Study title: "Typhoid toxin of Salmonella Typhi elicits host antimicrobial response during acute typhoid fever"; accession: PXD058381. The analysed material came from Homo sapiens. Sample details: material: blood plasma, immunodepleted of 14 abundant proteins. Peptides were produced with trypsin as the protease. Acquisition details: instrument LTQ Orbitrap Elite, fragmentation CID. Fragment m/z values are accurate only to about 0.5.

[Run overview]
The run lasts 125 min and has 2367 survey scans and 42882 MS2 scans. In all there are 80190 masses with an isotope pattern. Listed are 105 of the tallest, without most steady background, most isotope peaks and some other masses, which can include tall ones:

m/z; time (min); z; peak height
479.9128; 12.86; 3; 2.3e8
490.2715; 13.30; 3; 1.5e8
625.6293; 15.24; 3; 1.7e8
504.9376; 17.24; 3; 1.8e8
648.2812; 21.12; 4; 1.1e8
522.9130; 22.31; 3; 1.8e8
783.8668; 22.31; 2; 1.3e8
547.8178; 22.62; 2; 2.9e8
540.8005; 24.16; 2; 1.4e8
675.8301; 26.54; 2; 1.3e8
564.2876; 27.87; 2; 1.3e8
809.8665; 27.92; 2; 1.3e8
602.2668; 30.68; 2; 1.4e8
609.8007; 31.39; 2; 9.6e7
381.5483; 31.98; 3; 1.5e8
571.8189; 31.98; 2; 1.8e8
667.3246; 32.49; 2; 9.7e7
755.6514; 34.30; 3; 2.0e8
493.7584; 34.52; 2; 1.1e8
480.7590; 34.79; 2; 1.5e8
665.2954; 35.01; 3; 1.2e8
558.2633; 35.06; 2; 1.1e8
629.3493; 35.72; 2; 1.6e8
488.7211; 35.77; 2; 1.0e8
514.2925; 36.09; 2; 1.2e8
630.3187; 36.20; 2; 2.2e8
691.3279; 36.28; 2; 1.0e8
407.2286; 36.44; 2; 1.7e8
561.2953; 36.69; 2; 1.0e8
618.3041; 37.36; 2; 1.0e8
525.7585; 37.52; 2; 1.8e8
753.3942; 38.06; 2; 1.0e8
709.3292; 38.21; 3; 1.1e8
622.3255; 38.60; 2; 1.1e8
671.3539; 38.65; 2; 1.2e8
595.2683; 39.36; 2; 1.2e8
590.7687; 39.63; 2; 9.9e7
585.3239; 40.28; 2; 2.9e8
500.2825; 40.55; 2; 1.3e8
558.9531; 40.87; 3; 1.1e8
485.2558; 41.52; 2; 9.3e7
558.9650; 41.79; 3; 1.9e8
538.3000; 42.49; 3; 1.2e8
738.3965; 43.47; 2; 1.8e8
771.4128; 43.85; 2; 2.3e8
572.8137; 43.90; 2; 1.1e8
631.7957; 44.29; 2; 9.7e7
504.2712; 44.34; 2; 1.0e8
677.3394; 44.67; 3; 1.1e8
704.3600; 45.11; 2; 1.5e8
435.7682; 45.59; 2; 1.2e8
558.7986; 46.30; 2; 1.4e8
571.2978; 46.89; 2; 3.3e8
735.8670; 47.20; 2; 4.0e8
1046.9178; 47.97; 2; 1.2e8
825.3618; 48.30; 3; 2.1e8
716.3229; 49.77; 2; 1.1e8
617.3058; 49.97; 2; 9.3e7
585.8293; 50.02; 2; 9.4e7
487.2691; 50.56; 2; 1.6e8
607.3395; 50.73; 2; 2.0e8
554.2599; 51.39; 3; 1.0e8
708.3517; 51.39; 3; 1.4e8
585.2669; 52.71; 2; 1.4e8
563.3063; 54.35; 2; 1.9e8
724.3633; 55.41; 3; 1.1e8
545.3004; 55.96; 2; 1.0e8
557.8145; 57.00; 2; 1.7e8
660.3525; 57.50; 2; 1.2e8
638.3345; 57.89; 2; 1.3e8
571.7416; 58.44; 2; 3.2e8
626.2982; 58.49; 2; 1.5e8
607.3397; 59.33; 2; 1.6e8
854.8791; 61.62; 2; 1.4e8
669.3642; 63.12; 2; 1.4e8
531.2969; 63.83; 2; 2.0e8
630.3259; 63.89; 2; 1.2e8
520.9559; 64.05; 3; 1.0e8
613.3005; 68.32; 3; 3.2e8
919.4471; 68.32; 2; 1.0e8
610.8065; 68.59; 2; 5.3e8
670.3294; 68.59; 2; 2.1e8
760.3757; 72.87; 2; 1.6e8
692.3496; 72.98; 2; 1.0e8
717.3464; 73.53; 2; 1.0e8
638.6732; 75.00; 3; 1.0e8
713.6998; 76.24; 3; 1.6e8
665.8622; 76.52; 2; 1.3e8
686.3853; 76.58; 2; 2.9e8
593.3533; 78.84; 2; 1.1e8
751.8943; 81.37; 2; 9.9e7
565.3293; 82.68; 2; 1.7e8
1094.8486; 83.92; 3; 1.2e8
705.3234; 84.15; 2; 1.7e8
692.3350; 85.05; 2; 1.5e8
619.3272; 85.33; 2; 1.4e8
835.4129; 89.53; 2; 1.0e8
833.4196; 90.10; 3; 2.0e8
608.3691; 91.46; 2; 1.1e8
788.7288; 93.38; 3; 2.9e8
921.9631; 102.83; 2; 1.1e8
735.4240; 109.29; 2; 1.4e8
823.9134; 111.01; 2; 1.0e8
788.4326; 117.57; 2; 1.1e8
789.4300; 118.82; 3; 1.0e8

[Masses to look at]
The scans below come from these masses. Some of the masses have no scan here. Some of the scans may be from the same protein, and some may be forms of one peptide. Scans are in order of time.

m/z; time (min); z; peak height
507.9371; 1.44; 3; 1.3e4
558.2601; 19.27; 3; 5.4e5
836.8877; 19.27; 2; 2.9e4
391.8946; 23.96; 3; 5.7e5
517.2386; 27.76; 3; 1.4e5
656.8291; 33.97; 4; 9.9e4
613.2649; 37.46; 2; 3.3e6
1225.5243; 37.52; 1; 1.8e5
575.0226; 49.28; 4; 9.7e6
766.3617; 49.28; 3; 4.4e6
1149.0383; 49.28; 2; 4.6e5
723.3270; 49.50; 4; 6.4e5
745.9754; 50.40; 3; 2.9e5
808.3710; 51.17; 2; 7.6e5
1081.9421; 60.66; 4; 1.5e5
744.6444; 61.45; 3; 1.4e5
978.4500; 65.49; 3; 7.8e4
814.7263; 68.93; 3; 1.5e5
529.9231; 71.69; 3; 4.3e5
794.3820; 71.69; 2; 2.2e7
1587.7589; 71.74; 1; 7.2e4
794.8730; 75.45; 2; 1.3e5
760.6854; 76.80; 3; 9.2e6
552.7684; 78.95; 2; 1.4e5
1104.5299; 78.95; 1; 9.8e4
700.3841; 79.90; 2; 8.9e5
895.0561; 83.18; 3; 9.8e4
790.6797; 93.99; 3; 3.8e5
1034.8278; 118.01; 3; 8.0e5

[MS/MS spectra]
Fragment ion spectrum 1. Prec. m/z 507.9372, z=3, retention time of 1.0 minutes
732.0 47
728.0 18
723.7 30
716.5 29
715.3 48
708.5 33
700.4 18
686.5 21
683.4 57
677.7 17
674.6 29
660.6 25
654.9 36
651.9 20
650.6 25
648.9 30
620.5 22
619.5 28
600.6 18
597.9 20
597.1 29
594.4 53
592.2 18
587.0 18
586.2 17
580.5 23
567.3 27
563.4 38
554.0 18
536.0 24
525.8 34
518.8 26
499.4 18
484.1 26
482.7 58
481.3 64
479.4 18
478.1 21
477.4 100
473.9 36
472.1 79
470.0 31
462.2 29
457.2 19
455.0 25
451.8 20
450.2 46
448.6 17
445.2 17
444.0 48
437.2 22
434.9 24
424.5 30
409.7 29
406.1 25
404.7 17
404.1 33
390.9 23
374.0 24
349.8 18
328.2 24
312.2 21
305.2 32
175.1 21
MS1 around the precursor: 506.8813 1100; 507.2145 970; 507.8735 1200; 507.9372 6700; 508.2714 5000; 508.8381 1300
Assignments: 175.1 y1 | 472.1 y3 | 654.9 y11++ | 683.4 y12++ | 404.1 b8++ | 525.8 b10++ | 594.4 b11++ | 674.6 b12++ | 450.2 b12+++ | 437.2 y11+++ or y6++
Candidate: RGPGKGPRPFHC[+57.0215]R
How sure: near certain, 99%
From: Histidine-rich glycoprotein (HRG, P04196)

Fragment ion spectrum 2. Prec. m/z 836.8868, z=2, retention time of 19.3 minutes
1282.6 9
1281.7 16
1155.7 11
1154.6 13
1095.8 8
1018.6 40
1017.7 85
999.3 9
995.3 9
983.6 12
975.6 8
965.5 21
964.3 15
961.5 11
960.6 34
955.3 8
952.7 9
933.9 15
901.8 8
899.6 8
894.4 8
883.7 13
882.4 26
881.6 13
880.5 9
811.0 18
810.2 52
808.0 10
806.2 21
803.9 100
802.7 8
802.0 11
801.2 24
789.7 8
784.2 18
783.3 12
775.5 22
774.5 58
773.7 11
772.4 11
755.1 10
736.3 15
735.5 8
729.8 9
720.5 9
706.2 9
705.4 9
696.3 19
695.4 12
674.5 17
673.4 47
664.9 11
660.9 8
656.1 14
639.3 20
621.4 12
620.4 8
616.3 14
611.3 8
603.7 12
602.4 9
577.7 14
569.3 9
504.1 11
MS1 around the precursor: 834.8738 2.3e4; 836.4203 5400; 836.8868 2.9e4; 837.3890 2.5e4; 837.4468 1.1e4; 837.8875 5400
Assignments: 616.3 y6 | 673.4 y7 | 774.5 y8 | 960.6 y9 | 1017.7 y10 | 664.9 y13++ | 899.6 b8 | 639.3 b6-NH3 | 695.4 b7-H2O | 696.3 b7-NH3 | 882.4 b8-NH3 | 621.4 y12++ or b12++ | 656.1 b6 or y13-H2O++ | 1154.6 y11 or b11 | 674.5 y7 M+1 | 775.5 y8 M+1 | 961.5 y9 M+1 | 1018.6 y10 M+1
Candidate: QSESSHGWTGPSTGVR
How sure: near certain, 99%
From: Filaggrin (FLG, P20930), a common contaminant

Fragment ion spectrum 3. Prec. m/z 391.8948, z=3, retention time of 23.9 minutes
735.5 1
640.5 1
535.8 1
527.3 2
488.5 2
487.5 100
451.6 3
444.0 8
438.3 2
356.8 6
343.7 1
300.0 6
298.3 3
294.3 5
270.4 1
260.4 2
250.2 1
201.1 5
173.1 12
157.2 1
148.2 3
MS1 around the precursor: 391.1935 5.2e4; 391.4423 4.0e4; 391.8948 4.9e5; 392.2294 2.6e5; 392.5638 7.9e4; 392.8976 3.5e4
Assignments: none
Candidate: no reliable match

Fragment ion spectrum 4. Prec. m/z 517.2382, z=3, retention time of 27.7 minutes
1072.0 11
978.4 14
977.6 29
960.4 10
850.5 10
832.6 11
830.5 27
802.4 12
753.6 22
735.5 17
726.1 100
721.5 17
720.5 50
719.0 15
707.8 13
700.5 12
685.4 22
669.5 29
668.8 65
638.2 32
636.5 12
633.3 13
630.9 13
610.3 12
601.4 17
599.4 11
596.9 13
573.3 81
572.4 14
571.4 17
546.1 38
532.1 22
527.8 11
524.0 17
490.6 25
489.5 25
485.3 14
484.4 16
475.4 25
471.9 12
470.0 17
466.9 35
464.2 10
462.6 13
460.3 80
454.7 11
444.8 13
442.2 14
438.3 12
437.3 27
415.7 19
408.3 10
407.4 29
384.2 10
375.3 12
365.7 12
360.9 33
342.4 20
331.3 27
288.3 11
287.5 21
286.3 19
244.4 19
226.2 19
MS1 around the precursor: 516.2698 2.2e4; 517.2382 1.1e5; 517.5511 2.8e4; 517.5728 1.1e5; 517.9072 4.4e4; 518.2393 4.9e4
Assignments: 331.3 y3 | 460.3 y4 | 573.3 y5 | 720.5 y6 | 360.9 y6++ | 668.8 y11++ | 726.1 y12++ | 342.4 b3 | 830.5 b7 | 415.7 b7++ | 977.6 b8 | 489.5 b8++ | 546.1 b9++ | 610.3 b10++ | 226.2 y2-H2O | 721.5 y6 M+1
Candidate: VNKDDEEFIESN[-17.0265]K
How sure: likely, 75%
Lower-ranked matches: something unlisted, long shot, 25%
From: Ceruloplasmin (CP, P00450), if the peptide is right

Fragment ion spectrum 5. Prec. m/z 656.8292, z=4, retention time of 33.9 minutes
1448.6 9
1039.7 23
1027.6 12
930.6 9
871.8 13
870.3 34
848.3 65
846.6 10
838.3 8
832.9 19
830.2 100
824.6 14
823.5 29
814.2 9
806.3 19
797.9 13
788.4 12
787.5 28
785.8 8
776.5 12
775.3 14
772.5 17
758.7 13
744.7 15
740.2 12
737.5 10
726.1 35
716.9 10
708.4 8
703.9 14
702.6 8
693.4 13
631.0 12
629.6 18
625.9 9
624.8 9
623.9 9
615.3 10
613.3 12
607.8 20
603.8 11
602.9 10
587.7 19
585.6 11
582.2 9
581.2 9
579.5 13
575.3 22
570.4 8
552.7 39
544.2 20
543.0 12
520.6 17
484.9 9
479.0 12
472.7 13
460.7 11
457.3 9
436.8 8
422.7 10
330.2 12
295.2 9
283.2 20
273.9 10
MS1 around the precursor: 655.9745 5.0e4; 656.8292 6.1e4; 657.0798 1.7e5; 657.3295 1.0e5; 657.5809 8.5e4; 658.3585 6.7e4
Assignments: 823.5 y7 | 1039.7 y9 | 613.3 y11++ | 726.1 y13++ | 848.3 y15++ | 830.2 y22+++ | 930.6 b8 | 1027.6 b9 | 587.7 b10++ | 806.3 y7-NH3 | 330.2 b3-H2O | 824.6 y7 M+1
Candidate: HPLKPDNQPFPQSVSESC[+57.0215]PGKFK
How sure: near certain, 99%
From: Histidine-rich glycoprotein (HRG, P04196)

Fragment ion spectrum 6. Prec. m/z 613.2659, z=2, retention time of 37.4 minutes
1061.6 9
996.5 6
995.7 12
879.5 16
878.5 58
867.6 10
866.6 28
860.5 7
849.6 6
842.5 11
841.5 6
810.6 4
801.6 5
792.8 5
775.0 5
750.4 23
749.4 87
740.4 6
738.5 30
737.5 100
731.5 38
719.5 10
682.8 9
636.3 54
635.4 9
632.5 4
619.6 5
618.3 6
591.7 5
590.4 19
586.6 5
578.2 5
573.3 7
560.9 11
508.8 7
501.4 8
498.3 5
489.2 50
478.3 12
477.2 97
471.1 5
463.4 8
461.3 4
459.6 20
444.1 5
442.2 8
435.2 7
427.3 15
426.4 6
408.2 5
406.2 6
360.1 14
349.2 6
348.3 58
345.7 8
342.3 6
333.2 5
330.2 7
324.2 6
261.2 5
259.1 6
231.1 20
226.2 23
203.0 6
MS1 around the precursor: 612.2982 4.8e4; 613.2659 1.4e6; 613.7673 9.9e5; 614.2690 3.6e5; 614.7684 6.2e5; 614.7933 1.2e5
Assignments: 261.2 y2 | 348.3 y3 | 477.2 y4 | 590.4 y5 | 737.5 y6 | 866.6 y7 | 995.7 y8 | 498.3 y8++ | 231.1 b2 | 360.1 b3 | 489.2 b4 | 636.3 b5 | 749.4 b6 | 878.5 b7 | 719.5 y6-H2O | 849.6 y7-NH3 | 342.3 b3-H2O | 471.1 b4-H2O | 618.3 b5-H2O | 860.5 b7-H2O | 1061.6 b9-H2O | 203.0 a2 | 461.3 a4 | 478.3 y4 M+1 | 738.5 y6 M+1 | 750.4 b6 M+1 | 867.6 y7 M+1 | 879.5 b7 M+1 | 996.5 y8 M+1
Candidate: DDEEFIESNK
How sure: near certain, 99%
From: Ceruloplasmin (CP, P00450)

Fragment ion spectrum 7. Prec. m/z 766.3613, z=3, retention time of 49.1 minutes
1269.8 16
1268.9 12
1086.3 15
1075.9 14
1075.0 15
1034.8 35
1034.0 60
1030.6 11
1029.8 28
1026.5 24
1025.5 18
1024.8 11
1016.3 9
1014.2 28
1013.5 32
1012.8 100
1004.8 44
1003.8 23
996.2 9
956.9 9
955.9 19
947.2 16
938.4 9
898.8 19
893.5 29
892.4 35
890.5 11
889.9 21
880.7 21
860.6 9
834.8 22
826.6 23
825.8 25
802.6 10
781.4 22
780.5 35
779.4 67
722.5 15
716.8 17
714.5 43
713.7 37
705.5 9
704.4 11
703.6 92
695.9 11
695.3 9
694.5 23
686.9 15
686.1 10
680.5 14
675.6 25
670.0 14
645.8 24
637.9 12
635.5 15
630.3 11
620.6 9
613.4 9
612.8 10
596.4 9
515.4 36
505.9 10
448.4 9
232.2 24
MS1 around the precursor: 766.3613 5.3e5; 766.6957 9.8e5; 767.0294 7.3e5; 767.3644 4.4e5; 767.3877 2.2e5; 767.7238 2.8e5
Assignments: 232.2 y2 | 722.5 y6 | 779.4 y7 | 892.4 y8 | 515.4 y9++ | 834.8 y14++ | 898.8 y15++ | 955.9 y16++ | 1012.8 y17++ | 675.6 y17+++ | 630.3 b5 | 1268.9 b10 | 703.6 b11++ | 694.5 b11-H2O++ | 780.5 y7 M+1
Candidate: C[+57.0215]LNNQQLHFLHIGSC[+57.0215]QDGR
How sure: near certain, 99%
From: Complement component C6 (C6, P13671)

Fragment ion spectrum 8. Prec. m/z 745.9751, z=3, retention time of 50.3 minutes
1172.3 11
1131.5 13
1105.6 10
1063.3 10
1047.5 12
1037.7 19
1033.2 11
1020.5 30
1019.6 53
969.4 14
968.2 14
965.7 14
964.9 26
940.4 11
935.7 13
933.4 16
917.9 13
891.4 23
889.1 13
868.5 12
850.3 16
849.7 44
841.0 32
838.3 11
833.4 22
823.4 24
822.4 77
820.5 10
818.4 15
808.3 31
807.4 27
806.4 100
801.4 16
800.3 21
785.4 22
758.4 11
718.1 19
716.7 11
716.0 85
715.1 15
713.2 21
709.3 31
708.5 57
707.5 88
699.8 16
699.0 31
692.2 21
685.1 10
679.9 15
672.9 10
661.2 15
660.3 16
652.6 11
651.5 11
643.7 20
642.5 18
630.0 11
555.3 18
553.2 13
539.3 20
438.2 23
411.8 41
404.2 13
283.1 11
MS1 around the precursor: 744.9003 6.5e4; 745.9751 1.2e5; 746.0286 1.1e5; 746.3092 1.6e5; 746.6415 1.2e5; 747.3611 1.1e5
Assignments: 438.2 y3 | 539.3 y4 | 806.4 y7 | 1105.6 y10 | 553.2 y10++ | 968.2 b8 | 1131.5 b9 | 716.0 b12++ | 849.7 b15++ | 807.4 y7 M+1
Candidate: M[+15.9949]HSM[+15.9949]NGFMYGNQPGLTMC[+57.0215]K
How sure: long shot, 35%
Lower-ranked matches: MHSM[+15.9949]NGFM[+15.9949]YGNQPGLTMC[+57.0215]K, long shot, 35%; M[+15.9949]HSMNGFM[+15.9949]YGNQPGLTMC[+57.0215]K, long shot, 20%
The site of the modification is ambiguous.
From: Ceruloplasmin (CP, P00450)

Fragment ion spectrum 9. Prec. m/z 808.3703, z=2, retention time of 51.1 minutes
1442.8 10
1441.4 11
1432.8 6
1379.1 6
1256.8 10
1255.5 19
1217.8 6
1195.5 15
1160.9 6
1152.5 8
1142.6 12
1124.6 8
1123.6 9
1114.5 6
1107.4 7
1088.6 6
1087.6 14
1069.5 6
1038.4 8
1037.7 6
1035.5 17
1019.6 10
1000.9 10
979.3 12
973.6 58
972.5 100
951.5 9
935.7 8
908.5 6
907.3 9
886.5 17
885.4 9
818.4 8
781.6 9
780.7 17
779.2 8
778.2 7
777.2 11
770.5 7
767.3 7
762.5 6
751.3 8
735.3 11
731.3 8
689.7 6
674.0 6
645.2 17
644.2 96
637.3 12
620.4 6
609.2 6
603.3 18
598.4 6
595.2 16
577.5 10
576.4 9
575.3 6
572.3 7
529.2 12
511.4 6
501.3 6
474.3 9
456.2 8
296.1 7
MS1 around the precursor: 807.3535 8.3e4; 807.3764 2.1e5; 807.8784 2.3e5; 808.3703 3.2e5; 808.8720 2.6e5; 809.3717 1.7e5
Assignments: 474.3 y4 | 637.3 y5 | 885.4 y7 | 972.5 y8 | 1087.6 y9 | 529.2 b4 | 644.2 b5 | 731.3 b6 | 979.3 b8 | 1142.6 b9 | 1255.5 b10 | 1441.4 b12 | 456.2 y4-H2O | 620.4 y5-NH3 | 767.3 y6-NH3 | 1069.5 y9-H2O | 296.1 b2-NH3 | 501.3 a4 | 1114.5 a9 | 645.2 b5 M+1 | 973.6 y8 M+1 | 1088.6 y9 M+1
Candidate: [+27.9949]-RQSEDSTFYLGER
How sure: likely, 80%
Lower-ranked matches: RQS[+27.9949]EDSTFYLGER, long shot, 10%
The site of the modification is ambiguous.
From: Ceruloplasmin (CP, P00450)

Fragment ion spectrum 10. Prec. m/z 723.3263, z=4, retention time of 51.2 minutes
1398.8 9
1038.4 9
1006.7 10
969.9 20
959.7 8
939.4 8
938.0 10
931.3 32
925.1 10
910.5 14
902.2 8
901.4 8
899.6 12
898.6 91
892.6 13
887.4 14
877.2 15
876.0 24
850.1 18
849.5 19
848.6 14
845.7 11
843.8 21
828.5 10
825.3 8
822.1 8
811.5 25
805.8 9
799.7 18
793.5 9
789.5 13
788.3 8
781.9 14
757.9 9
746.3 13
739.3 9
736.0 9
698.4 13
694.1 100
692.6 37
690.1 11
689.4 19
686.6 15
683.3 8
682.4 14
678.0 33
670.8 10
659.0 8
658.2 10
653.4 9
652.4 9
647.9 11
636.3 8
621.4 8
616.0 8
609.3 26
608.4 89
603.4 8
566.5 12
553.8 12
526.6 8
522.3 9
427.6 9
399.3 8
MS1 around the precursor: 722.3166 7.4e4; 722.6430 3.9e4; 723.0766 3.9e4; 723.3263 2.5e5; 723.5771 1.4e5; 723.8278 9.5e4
Assignments: 522.3 y10++ | 1398.8 y13 | 910.5 b9 | 682.4 b14++ | 939.4 y9-NH3 | 621.4 b6-NH3
Candidate: HTQN[-17.0265]SSSGQAASSHEQARSSAGERHGSR
How sure: long shot, 25%
Lower-ranked matches: HTQ[-17.0265]NSSSGQAASSHEQARSSAGERHGSR, long shot, 10%; HTQNSSSGQ[-17.0265]AASSHEQARSSAGERHGSR, long shot, 5%; something unlisted, toss-up, 60%
The site of the modification is ambiguous.
From: Filaggrin (FLG, P20930), a common contaminant, if the peptide is right

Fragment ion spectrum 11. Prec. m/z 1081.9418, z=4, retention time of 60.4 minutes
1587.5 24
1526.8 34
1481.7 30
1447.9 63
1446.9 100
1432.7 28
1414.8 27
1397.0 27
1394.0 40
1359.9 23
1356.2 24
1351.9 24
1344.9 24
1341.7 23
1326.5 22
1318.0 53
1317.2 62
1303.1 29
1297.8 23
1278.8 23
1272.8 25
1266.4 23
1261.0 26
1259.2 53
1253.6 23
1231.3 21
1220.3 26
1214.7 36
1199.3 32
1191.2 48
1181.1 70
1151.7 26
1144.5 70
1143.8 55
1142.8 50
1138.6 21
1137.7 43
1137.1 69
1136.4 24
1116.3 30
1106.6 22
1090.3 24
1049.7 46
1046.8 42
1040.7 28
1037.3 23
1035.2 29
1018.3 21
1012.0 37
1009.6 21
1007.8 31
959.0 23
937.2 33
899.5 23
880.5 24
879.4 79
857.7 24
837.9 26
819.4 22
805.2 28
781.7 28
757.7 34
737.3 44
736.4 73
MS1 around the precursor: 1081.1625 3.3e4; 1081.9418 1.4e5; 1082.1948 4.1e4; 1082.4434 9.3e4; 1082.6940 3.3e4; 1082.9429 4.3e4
Assignments: 736.4 y6 | 899.5 y7 | 1144.5 y10 | 1272.8 y11 | 879.4 b7 | 1136.4 b9 | 837.9 b14++ | 937.2 b16++ | 1037.3 b18++ | 1116.3 b20++ | 1317.2 b23++ | 1397.0 b24++ | 1446.9 b25++ | 1526.8 b26++ | 737.3 y6 M+1 | 880.5 b7 M+1
Candidate: FDPC[+57.0215]QC[+57.0215]APC[+57.0215]PNNGRPTLSGTEC[+57.0215]LC[+57.0215]VC[+57.0215]QSGTYGENC[+57.0215]EK at M+1
How sure: long shot, 25%
Lower-ranked matches: FDPC[+57.0215]QC[+57.0215]APC[+57.0215]PNN[+0.9840]GRPTLSGTEC[+57.0215]LC[+57.0215]VC[+57.0215]QSGTYGENC[+57.0215]EK, long shot, 10%; something unlisted, likely, 65%
From: Complement component C6 (C6, P13671), if the peptide is right

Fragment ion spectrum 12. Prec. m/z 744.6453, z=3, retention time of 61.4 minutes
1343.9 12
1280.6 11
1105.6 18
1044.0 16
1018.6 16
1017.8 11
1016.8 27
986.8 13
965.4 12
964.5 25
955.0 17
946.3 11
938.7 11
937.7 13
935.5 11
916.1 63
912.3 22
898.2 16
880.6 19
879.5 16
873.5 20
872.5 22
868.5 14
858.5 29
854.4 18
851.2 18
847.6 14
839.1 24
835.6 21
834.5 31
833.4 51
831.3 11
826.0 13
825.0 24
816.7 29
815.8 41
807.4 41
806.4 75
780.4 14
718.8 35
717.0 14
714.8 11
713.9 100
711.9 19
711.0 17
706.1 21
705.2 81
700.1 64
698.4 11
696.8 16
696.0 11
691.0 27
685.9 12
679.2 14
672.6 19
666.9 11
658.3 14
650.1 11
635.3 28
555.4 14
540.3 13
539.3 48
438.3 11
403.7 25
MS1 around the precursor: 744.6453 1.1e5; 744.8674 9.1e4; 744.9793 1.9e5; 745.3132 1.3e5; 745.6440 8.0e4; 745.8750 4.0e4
Assignments: none
Candidate: not identified

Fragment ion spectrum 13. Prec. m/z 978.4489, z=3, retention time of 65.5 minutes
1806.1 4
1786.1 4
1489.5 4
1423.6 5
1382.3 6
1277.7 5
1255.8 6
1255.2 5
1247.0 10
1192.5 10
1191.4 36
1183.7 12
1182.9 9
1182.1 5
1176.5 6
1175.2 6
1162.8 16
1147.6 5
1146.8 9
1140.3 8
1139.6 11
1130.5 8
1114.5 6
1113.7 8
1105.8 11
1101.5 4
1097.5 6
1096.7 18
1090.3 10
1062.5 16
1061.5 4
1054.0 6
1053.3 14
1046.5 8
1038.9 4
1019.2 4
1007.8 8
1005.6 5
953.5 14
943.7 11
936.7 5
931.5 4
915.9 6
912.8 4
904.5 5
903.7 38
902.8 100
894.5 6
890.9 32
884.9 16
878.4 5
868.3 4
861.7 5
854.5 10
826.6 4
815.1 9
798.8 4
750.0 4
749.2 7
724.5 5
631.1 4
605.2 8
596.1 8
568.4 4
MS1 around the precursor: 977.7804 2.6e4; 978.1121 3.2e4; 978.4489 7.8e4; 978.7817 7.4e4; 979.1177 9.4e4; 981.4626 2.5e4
Assignments: 749.2 y13++ | 902.8 y16++ | 953.5 y17++ | 1062.5 y18++ | 1105.8 y19++ | 1162.8 y20++ | 1191.4 y21++ | 1255.2 y22++ | 890.9 y23+++ | 1130.5 b9 | 1277.7 y11-H2O | 1096.7 y19-H2O++ | 1182.1 y21-H2O++ | 605.2 y10++ or b10-H2O++ | 1053.3 y18-H2O++ or y18-NH3++
Candidate: YTC[+57.0215]QGNSW[+31.9898]TPPISNSLTC[+57.0215]EKDTLTK
How sure: toss-up, 40%
Lower-ranked matches: something unlisted, toss-up, 60%
From: Complement component C6 (C6, P13671), if the peptide is right

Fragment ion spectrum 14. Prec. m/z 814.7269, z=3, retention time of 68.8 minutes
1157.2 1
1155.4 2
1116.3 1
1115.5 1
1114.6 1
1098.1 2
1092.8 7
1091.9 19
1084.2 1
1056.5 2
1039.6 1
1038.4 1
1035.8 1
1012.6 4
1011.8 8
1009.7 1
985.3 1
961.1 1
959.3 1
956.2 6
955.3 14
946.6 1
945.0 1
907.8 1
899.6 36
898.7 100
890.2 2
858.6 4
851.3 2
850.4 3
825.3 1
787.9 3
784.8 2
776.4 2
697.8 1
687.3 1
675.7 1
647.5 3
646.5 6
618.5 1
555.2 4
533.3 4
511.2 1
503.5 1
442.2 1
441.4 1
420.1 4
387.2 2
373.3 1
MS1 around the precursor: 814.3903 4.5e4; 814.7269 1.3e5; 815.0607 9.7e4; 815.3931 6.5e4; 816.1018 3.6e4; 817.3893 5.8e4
Assignments: 850.4 y14++ | 898.7 y15++ | 955.3 y16++ | 1011.8 y17++ | 1091.9 y18++ | 420.1 b3 | 533.3 b4 | 646.5 b5 | 647.5 b5 M+1
Candidate: C[+57.0215]VC[+57.0215]LLPPQC[+57.0215]FKGGNQLYC[+57.0215]VK at M+1
How sure: very likely, 85%
Lower-ranked matches: something unlisted, long shot, 15%
From: Complement component C6 (C6, P13671)

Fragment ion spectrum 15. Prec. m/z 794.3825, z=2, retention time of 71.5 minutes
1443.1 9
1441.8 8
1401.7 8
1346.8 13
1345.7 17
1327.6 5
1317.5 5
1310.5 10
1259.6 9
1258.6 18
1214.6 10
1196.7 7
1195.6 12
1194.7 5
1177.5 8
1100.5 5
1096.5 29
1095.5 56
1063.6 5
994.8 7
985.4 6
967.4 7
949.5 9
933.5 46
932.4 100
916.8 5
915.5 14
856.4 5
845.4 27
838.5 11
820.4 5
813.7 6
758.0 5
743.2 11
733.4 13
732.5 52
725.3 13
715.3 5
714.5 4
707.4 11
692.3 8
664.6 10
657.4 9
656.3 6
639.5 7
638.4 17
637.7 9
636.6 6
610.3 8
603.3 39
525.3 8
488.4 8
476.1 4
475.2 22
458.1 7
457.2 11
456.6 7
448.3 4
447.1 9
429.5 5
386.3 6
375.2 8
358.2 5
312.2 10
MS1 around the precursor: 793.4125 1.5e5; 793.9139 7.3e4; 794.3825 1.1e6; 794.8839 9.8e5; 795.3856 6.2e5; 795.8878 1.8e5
Assignments: 375.2 y3 | 488.4 y4 | 603.3 y5 | 732.5 y6 | 845.4 y7 | 932.4 y8 | 1095.5 y9 | 1258.6 y10 | 1345.7 y11 | 656.3 b5 | 743.2 b6 | 856.4 b7 | 985.4 b8 | 1100.5 b9 | 358.2 y3-NH3 | 312.2 b3-H2O | 475.2 b4-H2O | 638.4 b5-H2O | 725.3 b6-H2O | 838.5 b7-H2O | 967.4 b8-H2O | 1195.6 b10-H2O | 476.1 b4-H2O M+1 | 639.5 b5-H2O M+1 | 733.4 y6 M+1 | 933.5 y8 M+1 | 1096.5 y9 M+1 | 1196.7 b10-H2O M+1 | 1259.6 y10 M+1 | 1346.8 y11 M+1
Candidate: ELSYYSLEDLNNK
How sure: near certain, 99%
From: Complement C5 (C5, P01031)

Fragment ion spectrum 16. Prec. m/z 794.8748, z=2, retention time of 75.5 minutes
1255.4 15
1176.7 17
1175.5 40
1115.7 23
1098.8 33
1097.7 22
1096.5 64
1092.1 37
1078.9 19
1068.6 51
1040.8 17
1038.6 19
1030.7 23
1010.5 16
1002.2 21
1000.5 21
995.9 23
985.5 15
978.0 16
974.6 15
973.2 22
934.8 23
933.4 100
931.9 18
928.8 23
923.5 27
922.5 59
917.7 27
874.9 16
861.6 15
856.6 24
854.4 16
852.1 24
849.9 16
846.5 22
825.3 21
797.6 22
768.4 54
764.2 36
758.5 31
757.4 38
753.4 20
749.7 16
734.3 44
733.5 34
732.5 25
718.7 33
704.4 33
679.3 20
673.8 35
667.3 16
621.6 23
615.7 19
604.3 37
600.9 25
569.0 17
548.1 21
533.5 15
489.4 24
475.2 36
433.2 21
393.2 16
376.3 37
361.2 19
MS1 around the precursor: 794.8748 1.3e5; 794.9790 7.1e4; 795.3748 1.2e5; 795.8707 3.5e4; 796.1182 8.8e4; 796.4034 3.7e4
Assignments: 376.3 y3 | 489.4 y4 | 604.3 y5 | 733.5 y6 | 846.5 y7 | 933.4 y8 | 1096.5 y9 | 673.8 y11++ | 856.6 b7 | 985.5 b8 | 475.2 b4-H2O
Candidate: ELSYYSLEDLNN[+0.9840]K
How sure: toss-up, 60%
Lower-ranked matches: ELSYYSLEDLN[+0.9840]NK, long shot, 35%
The site of the modification is ambiguous.
From: Complement C5 (C5, P01031)

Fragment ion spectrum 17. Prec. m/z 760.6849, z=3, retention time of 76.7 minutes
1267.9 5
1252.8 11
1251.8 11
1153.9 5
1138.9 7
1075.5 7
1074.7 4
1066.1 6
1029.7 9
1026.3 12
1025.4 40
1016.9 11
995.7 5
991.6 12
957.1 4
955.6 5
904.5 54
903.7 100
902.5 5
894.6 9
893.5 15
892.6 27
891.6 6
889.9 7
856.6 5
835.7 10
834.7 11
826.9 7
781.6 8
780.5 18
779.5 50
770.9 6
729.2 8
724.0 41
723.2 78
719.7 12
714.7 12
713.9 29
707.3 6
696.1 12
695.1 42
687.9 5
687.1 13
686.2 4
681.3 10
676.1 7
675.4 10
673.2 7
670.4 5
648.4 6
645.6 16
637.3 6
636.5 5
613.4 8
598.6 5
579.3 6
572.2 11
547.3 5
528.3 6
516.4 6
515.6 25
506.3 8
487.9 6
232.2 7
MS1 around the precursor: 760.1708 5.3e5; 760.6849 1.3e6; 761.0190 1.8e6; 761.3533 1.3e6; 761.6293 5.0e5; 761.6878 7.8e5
Assignments: 232.2 y2 | 779.5 y7 | 892.6 y8 | 1029.7 y9 | 515.6 y9++ | 572.2 y10++ | 713.9 y12++ | 834.7 y14++ | 955.6 y16++ | 613.4 b5 | 991.6 b8 | 1138.9 b9 | 1251.8 b10 | 695.1 b11++ | 903.7 b15++ | 1025.4 b17++ | 645.6 y11++ or b16+++ | 780.5 y7 M+1 | 893.5 y8 M+1 | 1252.8 b10 M+1
Candidate: C[+57.0215]LN[-17.0265]NQQLHFLHIGSC[+57.0215]QDGR
How sure: long shot, 35%
Lower-ranked matches: C[+57.0215]LNNQ[-17.0265]QLHFLHIGSC[+57.0215]QDGR, long shot, 20%; C[+57.0215]LNN[-17.0265]QQLHFLHIGSC[+57.0215]QDGR, long shot, 10%; C[+57.0215]LNNQQ[-17.0265]LHFLHIGSC[+57.0215]QDGR, long shot, 10%; something unlisted, long shot, 25%
The site of the modification is ambiguous.
From: Complement component C6 (C6, P13671), if the peptide is right

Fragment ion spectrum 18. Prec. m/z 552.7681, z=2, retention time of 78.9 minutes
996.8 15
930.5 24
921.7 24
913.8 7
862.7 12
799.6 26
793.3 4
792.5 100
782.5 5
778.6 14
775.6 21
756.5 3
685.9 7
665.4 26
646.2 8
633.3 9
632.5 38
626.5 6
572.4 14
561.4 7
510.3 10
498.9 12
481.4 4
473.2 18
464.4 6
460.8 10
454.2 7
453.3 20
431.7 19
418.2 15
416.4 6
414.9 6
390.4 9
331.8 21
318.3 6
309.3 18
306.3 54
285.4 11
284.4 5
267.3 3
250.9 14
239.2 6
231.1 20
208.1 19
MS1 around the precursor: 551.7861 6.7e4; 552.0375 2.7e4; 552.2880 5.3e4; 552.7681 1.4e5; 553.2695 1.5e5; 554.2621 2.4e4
Assignments: 306.3 y2 | 267.3 y4++ | 632.5 y5 | 792.5 y6 | 453.3 y7++ | 473.2 b4 | 572.4 b5 | 799.6 b7 | 930.5 b8 | 782.5 b7-NH3 | 285.4 a3 | 793.3 y6 M+1
Candidate: [+27.9949]-GNLC[+57.0215]VNLMR
How sure: very likely, 90%
From: Complement C1q subcomponent subunit B (C1QB, P02746)

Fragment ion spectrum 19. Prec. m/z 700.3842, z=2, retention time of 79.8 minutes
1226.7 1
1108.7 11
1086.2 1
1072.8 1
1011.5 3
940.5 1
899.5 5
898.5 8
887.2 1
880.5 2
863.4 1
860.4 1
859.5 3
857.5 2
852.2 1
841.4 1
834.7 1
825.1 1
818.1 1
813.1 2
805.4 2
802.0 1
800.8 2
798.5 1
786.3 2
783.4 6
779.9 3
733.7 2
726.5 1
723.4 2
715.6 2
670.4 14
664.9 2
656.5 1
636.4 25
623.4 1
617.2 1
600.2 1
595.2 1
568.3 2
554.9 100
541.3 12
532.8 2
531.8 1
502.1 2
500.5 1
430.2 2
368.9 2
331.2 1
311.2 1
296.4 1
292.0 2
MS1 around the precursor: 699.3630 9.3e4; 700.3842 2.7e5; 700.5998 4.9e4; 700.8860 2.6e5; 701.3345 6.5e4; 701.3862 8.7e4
Assignments: 541.3 y5 | 670.4 y6 | 783.4 y7 | 898.5 y8 | 1011.5 y9 | 1108.7 y10 | 554.9 y10++ | 636.4 y11++ | 502.1 b5 | 859.5 b8 | 880.5 y8-H2O | 860.4 b8 M+1 | 899.5 y8 M+1
Candidate: GAYPLS[+27.9949]IEPIGVR
How sure: very likely, 90%
From: Ceruloplasmin (CP, P00450)

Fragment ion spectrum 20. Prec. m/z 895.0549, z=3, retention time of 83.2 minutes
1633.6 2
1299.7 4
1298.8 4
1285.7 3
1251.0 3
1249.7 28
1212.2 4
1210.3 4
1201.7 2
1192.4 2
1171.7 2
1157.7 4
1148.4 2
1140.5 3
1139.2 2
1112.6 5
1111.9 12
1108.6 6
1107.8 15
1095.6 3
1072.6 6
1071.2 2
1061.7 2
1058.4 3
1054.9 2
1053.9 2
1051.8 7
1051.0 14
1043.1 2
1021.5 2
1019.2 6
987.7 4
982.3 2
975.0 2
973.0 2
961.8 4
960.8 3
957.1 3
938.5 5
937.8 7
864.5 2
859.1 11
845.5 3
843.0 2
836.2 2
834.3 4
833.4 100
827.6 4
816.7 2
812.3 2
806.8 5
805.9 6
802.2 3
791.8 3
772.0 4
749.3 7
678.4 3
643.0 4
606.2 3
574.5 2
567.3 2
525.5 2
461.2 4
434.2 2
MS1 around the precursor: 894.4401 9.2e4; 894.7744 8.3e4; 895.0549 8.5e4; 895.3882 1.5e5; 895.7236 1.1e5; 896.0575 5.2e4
Assignments: 461.2 y4 | 749.3 y13++ | 1285.7 b12 | 1633.6 b15 | 1111.9 b20++
Candidate: C[+39.9949]HEGYSLLADGVSC[+57.0215]TPTVEYPC[+57.0215]GK
How sure: long shot, 35%
Lower-ranked matches: something unlisted, likely, 65%
From: Coagulation factor VII (F7, P08709), if the peptide is right

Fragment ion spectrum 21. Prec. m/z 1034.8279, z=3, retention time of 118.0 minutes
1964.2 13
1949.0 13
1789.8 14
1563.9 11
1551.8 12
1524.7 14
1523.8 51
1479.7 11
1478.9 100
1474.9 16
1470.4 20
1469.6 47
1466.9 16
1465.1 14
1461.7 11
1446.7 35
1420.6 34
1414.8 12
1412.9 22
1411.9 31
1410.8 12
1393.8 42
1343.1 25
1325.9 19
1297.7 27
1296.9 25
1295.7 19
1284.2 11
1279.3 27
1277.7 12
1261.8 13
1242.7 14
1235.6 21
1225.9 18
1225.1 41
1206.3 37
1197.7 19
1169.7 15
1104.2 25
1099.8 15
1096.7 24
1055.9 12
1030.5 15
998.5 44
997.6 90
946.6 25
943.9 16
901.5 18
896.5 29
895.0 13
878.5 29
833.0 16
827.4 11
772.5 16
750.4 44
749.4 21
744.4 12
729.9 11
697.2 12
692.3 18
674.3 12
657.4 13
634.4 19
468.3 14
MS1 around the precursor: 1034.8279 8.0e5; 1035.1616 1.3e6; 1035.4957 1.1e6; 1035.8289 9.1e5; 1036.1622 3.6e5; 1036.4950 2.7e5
Assignments: 634.4 y6 | 749.4 y7 | 896.5 y8 | 997.6 y9 | 1096.7 y10 | 1295.7 y12 | 1206.3 y22++ | 692.3 b6 | 1297.7 b11 | 1410.8 b12 | 1523.8 b13 | 1104.2 b20++ | 1343.1 b24++ | 1393.8 b25++ | 1478.9 b27++ | 878.5 y8-H2O | 1277.7 y12-H2O | 674.3 b6-H2O | 998.5 y9 M+1 | 1524.7 b13 M+1
Candidate: EMMQTAMQNTMLINGIAQVTFDSETAVK
How sure: very likely, 90%
From: Complement C5 (C5, P01031)

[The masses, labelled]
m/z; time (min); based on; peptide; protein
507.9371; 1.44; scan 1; RGPGKGPRPFHC[+57.0215]R; HRG
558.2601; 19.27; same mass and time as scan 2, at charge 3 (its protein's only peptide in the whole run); QSESSHGWTGPSTGVR; FLG, a contaminant (rests on one peptide)
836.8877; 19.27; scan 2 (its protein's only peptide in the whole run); QSESSHGWTGPSTGVR; FLG, a contaminant (rests on one peptide)
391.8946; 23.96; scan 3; unassigned; -
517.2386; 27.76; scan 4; VNKDDEEFIESN[-17.0265]K (uncertain); CP, if the peptide is right
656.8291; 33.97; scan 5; HPLKPDNQPFPQSVSESC[+57.0215]PGKFK; HRG
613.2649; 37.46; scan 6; DDEEFIESNK; CP
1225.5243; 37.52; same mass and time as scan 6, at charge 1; DDEEFIESNK; CP
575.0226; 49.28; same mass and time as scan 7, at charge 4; C[+57.0215]LNNQQLHFLHIGSC[+57.0215]QDGR; C6
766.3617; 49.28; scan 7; C[+57.0215]LNNQQLHFLHIGSC[+57.0215]QDGR; C6
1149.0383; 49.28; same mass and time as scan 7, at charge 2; C[+57.0215]LNNQQLHFLHIGSC[+57.0215]QDGR; C6
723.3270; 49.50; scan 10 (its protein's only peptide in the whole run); HTQN[-17.0265]SSSGQAASSHEQARSSAGERHGSR (only a guess); FLG, a contaminant, if the peptide is right (rests on one peptide)
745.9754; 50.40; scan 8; M[+15.9949]HSM[+15.9949]NGFMYGNQPGLTMC[+57.0215]K (site uncertain); CP
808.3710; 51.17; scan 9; [+27.9949]-RQSEDSTFYLGER (site uncertain); CP
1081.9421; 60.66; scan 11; FDPC[+57.0215]QC[+57.0215]APC[+57.0215]PNNGRPTLSGTEC[+57.0215]LC[+57.0215]VC[+57.0215]QSGTYGENC[+57.0215]EK at M+1 (only a guess); C6, if the peptide is right
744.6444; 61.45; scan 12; unassigned; -
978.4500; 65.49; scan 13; YTC[+57.0215]QGNSW[+31.9898]TPPISNSLTC[+57.0215]EKDTLTK (only a guess); C6, if the peptide is right
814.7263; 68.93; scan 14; C[+57.0215]VC[+57.0215]LLPPQC[+57.0215]FKGGNQLYC[+57.0215]VK at M+1; C6
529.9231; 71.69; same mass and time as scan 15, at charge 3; ELSYYSLEDLNNK; C5
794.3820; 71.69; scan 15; ELSYYSLEDLNNK; C5
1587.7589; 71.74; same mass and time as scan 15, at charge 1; ELSYYSLEDLNNK; C5
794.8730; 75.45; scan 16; ELSYYSLEDLNN[+0.9840]K (site uncertain); C5
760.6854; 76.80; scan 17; C[+57.0215]LN[-17.0265]NQQLHFLHIGSC[+57.0215]QDGR (only a guess); C6, if the peptide is right
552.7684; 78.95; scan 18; [+27.9949]-GNLC[+57.0215]VNLMR; C1QB
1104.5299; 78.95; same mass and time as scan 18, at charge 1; [+27.9949]-GNLC[+57.0215]VNLMR; C1QB
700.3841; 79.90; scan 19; GAYPLS[+27.9949]IEPIGVR; CP
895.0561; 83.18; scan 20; C[+39.9949]HEGYSLLADGVSC[+57.0215]TPTVEYPC[+57.0215]GK (only a guess); F7, if the peptide is right
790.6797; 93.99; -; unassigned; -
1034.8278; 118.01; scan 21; EMMQTAMQNTMLINGIAQVTFDSETAVK; C5

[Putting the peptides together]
- Scans 1 and 5: 2 peptides of Histidine-rich glycoprotein (HRG, P04196). These scans cover residues 441-453 and 487-509 of its 525 residues.
- Scans 6, 8, 9 and 19: 4 peptides of Ceruloplasmin (CP, P00450). These scans cover residues 469-481, 620-638, 720-732 and 948-957 of its 1065 residues. Scan 4 may belong here too.
- Scans 7 and 14: 2 peptides of Complement component C6 (C6, P13671). These scans cover residues 823-841 and 880-899 of its 934 residues. Scans 11, 13 and 17 may belong here too.
- Scans 15, 16 and 21: 2 peptides of Complement C5 (C5, P01031). These scans cover residues 281-321 of its 1676 residues.